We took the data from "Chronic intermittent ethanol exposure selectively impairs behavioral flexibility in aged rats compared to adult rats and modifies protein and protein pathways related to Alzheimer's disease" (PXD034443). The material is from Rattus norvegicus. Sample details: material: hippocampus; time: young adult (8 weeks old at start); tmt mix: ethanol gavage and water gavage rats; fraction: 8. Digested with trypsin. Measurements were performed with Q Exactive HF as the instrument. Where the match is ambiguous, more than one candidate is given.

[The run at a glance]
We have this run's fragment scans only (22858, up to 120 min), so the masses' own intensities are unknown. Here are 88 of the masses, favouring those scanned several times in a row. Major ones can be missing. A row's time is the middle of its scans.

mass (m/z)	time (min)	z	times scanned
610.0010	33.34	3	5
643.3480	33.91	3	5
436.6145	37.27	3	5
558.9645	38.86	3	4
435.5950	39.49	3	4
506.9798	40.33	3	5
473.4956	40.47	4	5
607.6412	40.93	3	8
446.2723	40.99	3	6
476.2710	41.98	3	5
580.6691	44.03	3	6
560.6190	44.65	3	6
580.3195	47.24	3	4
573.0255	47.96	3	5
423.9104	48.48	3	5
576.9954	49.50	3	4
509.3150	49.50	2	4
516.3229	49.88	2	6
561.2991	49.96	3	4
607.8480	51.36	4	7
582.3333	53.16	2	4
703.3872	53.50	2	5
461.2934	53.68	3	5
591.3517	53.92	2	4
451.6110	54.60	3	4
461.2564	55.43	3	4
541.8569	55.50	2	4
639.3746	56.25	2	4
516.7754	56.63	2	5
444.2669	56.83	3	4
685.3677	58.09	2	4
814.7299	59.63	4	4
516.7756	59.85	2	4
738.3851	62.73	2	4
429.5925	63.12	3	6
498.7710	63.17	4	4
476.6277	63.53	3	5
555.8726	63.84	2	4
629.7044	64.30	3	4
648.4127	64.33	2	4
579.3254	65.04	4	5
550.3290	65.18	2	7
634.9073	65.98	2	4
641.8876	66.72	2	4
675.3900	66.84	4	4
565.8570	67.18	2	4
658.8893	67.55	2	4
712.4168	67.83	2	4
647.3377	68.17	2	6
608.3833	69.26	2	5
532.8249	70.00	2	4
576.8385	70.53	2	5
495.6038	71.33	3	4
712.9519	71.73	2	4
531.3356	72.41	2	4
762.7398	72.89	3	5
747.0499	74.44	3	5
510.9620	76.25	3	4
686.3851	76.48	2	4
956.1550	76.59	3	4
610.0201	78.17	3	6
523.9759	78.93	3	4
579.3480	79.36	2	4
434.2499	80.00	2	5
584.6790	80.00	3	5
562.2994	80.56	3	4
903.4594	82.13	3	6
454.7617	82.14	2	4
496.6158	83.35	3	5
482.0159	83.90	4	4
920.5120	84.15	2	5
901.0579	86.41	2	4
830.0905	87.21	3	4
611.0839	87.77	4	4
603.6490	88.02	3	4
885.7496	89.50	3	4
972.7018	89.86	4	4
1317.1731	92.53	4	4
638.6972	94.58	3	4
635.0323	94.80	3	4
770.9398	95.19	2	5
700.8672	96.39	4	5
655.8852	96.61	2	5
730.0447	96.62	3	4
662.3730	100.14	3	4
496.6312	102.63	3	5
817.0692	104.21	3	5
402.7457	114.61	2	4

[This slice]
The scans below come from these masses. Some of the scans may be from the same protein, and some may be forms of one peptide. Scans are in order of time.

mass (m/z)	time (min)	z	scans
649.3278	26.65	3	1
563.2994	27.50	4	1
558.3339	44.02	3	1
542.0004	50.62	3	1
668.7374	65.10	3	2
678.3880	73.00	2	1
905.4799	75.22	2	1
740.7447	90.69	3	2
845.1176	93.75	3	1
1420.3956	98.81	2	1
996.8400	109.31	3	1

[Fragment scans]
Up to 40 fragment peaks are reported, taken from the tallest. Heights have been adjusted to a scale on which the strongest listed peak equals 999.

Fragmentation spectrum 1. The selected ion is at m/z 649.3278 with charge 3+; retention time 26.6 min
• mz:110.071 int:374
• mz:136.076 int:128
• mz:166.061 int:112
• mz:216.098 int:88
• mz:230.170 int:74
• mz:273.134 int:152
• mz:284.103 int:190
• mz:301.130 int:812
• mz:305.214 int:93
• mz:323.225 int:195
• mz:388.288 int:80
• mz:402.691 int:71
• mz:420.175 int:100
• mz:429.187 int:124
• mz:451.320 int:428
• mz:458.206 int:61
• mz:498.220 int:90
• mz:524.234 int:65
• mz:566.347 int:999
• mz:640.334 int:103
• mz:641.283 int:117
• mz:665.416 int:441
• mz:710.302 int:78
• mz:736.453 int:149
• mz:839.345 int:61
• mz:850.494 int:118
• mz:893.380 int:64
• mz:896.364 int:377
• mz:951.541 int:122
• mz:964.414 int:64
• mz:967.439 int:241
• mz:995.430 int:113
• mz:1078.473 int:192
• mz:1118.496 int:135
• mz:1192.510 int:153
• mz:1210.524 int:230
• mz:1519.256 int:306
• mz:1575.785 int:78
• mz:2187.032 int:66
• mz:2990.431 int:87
Peaks accounted for: y1 = 451.320, y2 = 566.347, y3 = 665.416, y4 = 736.453, y5 = 850.494, y6 = 951.541, b2 = 301.130, b3 = 429.187, b6 = 710.302, b7 = 839.345, b7^2 = 420.175, b8 = 896.364, b9 = 995.430, b9^2 = 498.220, b11 = 1210.524, b12^2 = 641.283, b10-H2O = 1078.473, b11-H2O = 1192.510, a2 = 273.134, a9 = 967.439, QS internal = 216.098, imm. H = 110.071, imm. Y = 136.076, cleaved tag = 305.214
Sequence: YHQSGHEGVTNAVDK(+304.21) (0.99)

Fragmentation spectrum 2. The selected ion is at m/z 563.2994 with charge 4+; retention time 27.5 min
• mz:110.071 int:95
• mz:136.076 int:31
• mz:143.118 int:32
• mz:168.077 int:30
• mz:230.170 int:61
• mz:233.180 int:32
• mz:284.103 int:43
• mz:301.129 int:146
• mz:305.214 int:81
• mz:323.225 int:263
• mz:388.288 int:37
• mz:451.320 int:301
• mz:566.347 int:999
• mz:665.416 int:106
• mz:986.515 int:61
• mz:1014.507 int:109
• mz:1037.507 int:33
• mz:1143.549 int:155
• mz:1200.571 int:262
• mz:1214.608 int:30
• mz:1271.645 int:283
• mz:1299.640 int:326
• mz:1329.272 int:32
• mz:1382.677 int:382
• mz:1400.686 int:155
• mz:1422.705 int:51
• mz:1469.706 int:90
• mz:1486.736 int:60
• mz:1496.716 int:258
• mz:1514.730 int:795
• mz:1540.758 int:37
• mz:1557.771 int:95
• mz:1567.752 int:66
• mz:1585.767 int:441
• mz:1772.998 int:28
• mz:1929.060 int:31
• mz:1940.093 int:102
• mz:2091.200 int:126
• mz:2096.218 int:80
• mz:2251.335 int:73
Compared with scan 1, this peptide measures about 304.21 Da heavier. Shared peaks include scan 1's y1, y2 and y3. Shifted by that mass: that scan's b6 to 1014.507, b7 to 1143.549, b8 to 1200.571, b9 to 1299.640, b11 to 1514.730.
Peaks accounted for: y1 = 451.320, y2 = 566.347, y3 = 665.416, b6 = 1014.507, b7 = 1143.549, b8 = 1200.571, b9 = 1299.640, b10 = 1400.686, b11 = 1514.730, b12 = 1585.767, b10-H2O = 1382.677, b11-H2O = 1496.716, b12-H2O = 1567.752, a6 = 986.515, a9 = 1271.645, a11 = 1486.736, a12 = 1557.771, imm. H = 110.071, imm. Y = 136.076, cleaved tag = 305.214
Sequence: (+304.21)-YHQSGHEGVTNAVDK(+304.21) (0.99)

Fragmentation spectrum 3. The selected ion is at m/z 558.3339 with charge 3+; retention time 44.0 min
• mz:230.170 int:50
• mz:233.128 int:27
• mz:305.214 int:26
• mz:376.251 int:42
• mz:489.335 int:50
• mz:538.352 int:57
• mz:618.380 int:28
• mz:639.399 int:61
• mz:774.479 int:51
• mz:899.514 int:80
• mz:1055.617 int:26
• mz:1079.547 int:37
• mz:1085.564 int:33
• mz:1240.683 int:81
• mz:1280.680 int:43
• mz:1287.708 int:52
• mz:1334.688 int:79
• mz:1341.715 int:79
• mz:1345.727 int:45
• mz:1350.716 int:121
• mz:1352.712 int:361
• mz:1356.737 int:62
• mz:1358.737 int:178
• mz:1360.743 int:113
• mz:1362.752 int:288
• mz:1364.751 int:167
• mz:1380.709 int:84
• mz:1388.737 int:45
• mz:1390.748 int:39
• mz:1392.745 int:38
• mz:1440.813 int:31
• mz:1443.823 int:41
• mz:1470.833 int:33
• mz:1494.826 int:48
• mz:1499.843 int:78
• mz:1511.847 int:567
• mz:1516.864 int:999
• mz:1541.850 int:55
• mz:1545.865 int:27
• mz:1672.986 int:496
Peaks accounted for: y2 = 538.352, y3 = 639.399, y5 = 899.514, y6 = 1055.617, b1 = 376.251, b2 = 489.335, b3 = 618.380, b4 = 774.479, p = 1672.986, cleaved tag = 305.214
Sequence: (+304.21)-ALERPYTSK(+304.21) (0.90)

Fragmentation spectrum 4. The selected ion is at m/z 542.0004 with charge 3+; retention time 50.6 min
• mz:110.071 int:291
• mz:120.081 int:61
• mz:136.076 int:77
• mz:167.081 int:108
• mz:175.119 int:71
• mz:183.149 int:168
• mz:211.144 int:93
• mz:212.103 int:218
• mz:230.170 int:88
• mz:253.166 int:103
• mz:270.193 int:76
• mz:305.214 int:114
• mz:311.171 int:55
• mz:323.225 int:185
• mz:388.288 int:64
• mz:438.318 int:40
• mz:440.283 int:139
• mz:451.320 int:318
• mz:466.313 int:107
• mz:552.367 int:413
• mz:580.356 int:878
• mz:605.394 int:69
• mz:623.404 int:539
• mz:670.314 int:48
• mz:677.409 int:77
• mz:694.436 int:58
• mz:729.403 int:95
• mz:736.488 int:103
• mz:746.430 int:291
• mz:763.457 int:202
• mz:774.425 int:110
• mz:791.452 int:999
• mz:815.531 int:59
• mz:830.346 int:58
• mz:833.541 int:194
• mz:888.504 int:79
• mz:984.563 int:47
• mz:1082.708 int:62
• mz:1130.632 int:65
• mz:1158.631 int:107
Peaks accounted for: y1 = 451.320, y2 = 552.367, y3 = 623.404, y4 = 736.488, y5 = 833.541, b2 = 270.193, b4 = 466.313, b5 = 580.356, b6 = 677.409, b7 = 791.452, b8 = 888.504, y3-H2O = 605.394, y5-H2O = 815.531, b2-NH3 = 253.166, b3-H2O^2 = 175.119, b7-NH3 = 774.425, b9-NH3 = 984.563, a4 = 438.318, a7 = 763.457, PL-CO internal = 183.149, PL internal = 211.144, NP internal = 212.103, PVN internal = 311.171, cleaved tag = 305.214
Sequence: LRPVNPNPLATK(+304.21) (0.99)

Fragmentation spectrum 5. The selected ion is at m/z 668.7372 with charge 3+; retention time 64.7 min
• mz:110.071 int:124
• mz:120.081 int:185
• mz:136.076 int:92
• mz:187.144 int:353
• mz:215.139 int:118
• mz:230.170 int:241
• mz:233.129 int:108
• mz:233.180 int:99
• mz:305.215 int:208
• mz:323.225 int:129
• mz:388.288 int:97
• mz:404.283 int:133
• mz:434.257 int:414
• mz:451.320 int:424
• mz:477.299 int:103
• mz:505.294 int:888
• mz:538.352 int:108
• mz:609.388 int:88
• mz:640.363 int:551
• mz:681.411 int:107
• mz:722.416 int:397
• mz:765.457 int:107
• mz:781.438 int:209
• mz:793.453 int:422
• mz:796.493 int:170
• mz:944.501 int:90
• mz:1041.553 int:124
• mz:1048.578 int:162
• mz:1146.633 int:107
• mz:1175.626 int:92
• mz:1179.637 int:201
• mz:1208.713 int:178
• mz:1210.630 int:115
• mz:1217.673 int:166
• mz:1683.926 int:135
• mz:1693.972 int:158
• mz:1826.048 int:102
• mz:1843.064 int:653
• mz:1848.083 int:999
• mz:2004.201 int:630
Peaks accounted for: y1 = 451.320, y4 = 796.493, b1 = 434.257, b5 = 1208.713, b4-H2O^2 = 538.352, p = 2004.201, cleaved tag = 305.215
Sequence: (+304.21)-ENLK(+304.21)DTMIK(+304.21) (0.90)

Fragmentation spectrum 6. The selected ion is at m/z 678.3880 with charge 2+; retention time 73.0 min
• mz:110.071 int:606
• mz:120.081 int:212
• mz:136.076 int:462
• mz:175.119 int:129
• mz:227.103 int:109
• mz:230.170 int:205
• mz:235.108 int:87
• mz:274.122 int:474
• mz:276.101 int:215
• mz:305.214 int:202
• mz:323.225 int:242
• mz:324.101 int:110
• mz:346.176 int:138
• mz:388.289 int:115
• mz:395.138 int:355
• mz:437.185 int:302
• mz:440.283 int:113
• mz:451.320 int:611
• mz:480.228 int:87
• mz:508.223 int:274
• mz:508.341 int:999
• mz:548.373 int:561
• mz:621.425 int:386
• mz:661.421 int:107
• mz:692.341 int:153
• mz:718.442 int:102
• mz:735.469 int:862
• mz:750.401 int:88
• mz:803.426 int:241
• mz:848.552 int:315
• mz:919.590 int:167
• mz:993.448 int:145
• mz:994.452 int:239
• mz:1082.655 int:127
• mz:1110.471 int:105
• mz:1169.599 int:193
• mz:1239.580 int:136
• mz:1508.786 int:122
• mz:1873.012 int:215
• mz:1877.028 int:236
Peaks accounted for: y1 = 451.320, y2 = 508.341, y3 = 621.425, y4 = 735.469, y5 = 848.552, y6 = 919.590, y7 = 1082.655, b2 = 274.122, b3 = 437.185, b4 = 508.223, y4-NH3 = 718.442, a4 = 480.228, YA internal = 235.108, C(+57.02)Y internal = 324.101, C(+57.02)YA internal = 395.138, imm. Y = 136.076, cleaved tag = 305.214
Sequence: IC(+57.02)YAINLGK(+304.21) (0.99)

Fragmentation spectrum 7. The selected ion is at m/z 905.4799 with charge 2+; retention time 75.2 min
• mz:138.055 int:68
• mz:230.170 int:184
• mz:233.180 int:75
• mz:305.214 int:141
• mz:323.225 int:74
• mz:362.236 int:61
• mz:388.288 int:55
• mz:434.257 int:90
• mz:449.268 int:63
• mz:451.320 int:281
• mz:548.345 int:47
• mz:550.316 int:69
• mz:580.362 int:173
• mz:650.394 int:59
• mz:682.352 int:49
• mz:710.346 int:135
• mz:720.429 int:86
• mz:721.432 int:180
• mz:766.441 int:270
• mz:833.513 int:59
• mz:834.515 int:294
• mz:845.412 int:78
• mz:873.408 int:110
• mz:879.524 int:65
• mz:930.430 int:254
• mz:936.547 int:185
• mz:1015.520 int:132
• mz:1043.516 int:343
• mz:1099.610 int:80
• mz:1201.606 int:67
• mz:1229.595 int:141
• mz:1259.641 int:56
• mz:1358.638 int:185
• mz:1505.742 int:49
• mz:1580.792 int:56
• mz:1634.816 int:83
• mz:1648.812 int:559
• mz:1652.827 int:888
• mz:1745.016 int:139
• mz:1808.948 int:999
Peaks accounted for: y1 = 451.320, y2 = 580.362, y3 = 766.441, y4 = 879.524, y5 = 936.547, y6 = 1099.610, y7 = 1259.641, b1 = 362.236, b2 = 449.268, b3 = 550.316, b4 = 710.346, b5 = 873.408, b6 = 930.430, b7 = 1043.516, b8 = 1229.595, b9 = 1358.638, a4 = 682.352, a5 = 845.412, a7 = 1015.520, a8 = 1201.606, p = 1808.948, cleaved tag = 305.214
Sequence: (+304.21)-GSTC(+57.02)YGLWEK(+304.21) picked at isotope +1 (0.99)

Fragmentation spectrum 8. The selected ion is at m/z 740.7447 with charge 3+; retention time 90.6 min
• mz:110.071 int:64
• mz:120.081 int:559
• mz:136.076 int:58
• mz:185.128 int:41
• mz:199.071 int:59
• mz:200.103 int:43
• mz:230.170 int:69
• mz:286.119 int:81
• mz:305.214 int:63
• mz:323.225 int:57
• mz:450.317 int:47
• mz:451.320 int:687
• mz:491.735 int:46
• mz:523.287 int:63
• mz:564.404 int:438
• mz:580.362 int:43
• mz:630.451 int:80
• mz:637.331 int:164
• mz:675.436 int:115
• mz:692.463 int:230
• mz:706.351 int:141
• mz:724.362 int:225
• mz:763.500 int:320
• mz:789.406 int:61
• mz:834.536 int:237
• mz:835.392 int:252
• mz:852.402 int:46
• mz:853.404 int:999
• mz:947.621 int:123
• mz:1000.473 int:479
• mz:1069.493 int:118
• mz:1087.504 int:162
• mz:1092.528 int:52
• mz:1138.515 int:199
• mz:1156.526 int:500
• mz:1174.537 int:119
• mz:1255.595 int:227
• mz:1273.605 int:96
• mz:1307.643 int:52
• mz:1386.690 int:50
Peaks accounted for: y1 = 451.320, y2 = 564.404, y3 = 692.463, y4 = 763.500, y5 = 834.536, y6 = 947.621, b2 = 523.287, b3 = 637.331, b4 = 724.362, b5 = 853.404, b6 = 1000.473, b7 = 1087.504, b8 = 1174.537, b9 = 1273.605, b10 = 1386.690, y3-NH3 = 675.436, b4-H2O = 706.351, b5-CH4SO = 789.406, b5-H2O = 835.392, b7-H2O = 1069.493, b8-H2O = 1156.526, b9-H2O = 1255.595, LA internal = 185.128, AQ internal = 200.103, imm. F = 120.081, cleaved tag = 305.214
Sequence: (+304.21)-AM(+15.99)NSEFSSVLAAQLK(+304.21) (0.99)

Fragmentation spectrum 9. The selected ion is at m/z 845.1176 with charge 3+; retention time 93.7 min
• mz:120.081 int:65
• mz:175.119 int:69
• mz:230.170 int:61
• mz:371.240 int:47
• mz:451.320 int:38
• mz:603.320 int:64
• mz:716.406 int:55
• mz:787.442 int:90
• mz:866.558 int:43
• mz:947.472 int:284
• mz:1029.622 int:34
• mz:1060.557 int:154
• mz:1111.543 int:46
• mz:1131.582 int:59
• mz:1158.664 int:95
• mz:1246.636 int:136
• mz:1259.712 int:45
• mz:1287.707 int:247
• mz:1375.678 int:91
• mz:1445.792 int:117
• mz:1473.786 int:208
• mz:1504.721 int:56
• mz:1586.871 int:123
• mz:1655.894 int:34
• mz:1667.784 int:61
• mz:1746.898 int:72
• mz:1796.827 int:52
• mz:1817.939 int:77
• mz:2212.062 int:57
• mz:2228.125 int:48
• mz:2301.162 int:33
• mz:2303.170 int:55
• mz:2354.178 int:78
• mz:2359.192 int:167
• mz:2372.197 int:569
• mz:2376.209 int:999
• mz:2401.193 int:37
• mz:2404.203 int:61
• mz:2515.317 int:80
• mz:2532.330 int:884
Peaks accounted for: y1 = 175.119, y5 = 603.320, y6 = 716.406, y7 = 787.442, y8 = 947.472, y9 = 1060.557, y10 = 1246.636, y11 = 1375.678, y12 = 1504.721, y13 = 1667.784, y14 = 1796.827, b2 = 866.558, b3 = 1029.622, b4 = 1158.664, b5 = 1287.707, b6 = 1473.786, b7 = 1586.871, b8 = 1746.898, b9 = 1817.939, a5 = 1259.712, a6 = 1445.792
Sequence: (+304.21)-K(+304.21)EYEEWIC(+57.02)AINNISR (0.99)

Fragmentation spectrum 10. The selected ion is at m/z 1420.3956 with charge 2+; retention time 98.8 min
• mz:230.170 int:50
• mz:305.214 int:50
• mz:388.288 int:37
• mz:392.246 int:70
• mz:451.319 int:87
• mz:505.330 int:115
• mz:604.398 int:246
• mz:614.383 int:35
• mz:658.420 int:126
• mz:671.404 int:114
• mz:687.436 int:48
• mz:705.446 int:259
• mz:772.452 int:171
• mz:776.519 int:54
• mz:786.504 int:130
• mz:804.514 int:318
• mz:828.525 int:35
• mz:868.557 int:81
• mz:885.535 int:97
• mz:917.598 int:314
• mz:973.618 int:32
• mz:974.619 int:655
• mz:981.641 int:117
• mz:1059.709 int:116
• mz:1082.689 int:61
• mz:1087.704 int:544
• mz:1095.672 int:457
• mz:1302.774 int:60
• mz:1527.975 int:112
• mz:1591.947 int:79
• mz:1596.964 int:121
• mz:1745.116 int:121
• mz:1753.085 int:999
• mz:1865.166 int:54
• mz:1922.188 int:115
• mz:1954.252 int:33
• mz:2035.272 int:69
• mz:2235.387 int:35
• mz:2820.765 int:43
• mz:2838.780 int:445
Peaks accounted for: y1 = 451.319, y2 = 614.383, y3 = 671.404, y4 = 772.452, y5 = 885.535, y7 = 1095.672, y8 = 1527.975, y9^2 = 828.525, y10 = 1753.085, b1 = 392.246, b2 = 505.330, b3 = 604.398, b4 = 705.446, b5 = 804.514, b6 = 917.598, b7 = 974.619, b8 = 1087.704, b11 = 1745.116, b4-H2O = 687.436, b5-H2O = 786.504, a5 = 776.519, a8 = 1059.709, PQK(+304.21) internal = 658.420, PQK(+304.21)PI internal = 868.557, PQK(+304.21)PII internal = 981.641, cleaved tag = 305.214
Sequence: (+304.21)-SLVTVLGIPQK(+304.21)PIITGYK(+304.21) (0.99)

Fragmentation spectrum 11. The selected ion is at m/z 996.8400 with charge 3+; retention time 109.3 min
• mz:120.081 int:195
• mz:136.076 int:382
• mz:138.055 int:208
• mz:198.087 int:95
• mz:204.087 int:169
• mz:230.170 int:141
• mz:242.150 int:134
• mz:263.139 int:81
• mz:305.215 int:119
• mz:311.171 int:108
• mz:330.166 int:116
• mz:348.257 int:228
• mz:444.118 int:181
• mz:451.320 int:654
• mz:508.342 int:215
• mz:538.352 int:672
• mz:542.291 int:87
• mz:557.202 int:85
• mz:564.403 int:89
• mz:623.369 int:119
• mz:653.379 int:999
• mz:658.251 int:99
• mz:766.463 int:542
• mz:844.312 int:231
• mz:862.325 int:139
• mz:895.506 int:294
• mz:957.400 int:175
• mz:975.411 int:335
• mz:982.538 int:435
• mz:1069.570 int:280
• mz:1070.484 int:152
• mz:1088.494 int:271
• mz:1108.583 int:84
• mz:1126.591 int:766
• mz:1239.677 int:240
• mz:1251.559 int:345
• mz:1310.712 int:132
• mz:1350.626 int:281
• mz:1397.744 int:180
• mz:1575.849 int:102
Peaks accounted for: y1 = 451.320, y2 = 538.352, y3 = 653.379, y4 = 766.463, y5 = 895.506, y6 = 982.538, y7 = 1069.570, y8 = 1126.591, y9 = 1239.677, y10 = 1310.712, y11 = 1397.744, b8 = 862.325, b9 = 975.411, b10 = 1088.494, b11 = 1251.559, b12 = 1350.626, y8-H2O = 1108.583, b4-H2O = 444.118, b5-H2O = 557.202, b6-H2O = 658.251, b8-H2O = 844.312, b9-H2O = 957.400, b10-H2O = 1070.484, IQ internal = 242.150, YV internal = 263.139, LTD internal = 330.166, imm. Y = 136.076, cleaved tag = 305.215
Sequence: EC(+57.02)DGLTDALLYVIQSALGSSEIDSK(+304.21) (0.99)

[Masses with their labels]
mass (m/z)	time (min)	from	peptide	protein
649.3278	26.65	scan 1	YHQSGHEGVTNAVDK(+304.21)	Cd151
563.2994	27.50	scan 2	(+304.21)-YHQSGHEGVTNAVDK(+304.21)	Cd151
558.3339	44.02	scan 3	(+304.21)-ALERPYTSK(+304.21)	Nans
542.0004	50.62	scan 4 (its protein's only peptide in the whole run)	LRPVNPNPLATK(+304.21)	Fxr2 (rests on one peptide)
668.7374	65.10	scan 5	(+304.21)-ENLK(+304.21)DTMIK(+304.21)	Cd151
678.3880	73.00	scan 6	IC(+57.02)YAINLGK(+304.21)	Appl2
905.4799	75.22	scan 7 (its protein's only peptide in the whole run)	(+304.21)-GSTC(+57.02)YGLWEK(+304.21) picked at isotope +1	Bmpr2 (rests on one peptide)
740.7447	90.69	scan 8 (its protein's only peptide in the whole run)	(+304.21)-AM(+15.99)NSEFSSVLAAQLK(+304.21)	Vamp7 (rests on one peptide)
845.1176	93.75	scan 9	(+304.21)-K(+304.21)EYEEWIC(+57.02)AINNISR	Appl2
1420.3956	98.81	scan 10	(+304.21)-SLVTVLGIPQK(+304.21)PIITGYK(+304.21)	Cadm3
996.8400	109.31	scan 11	EC(+57.02)DGLTDALLYVIQSALGSSEIDSK(+304.21)	Ctnnd2

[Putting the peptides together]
- Scans 1, 2 and 5: 2 peptides of CD151 antigen (Cd151, Q9QZA6). These scans cover residues 124-132 and 134-148 of its 253 residues.
- Scans 6 and 9: 2 peptides of DCC-interacting protein 13-beta (Appl2, B4F779). These scans cover residues 361-375 and 603-611 of its 662 residues.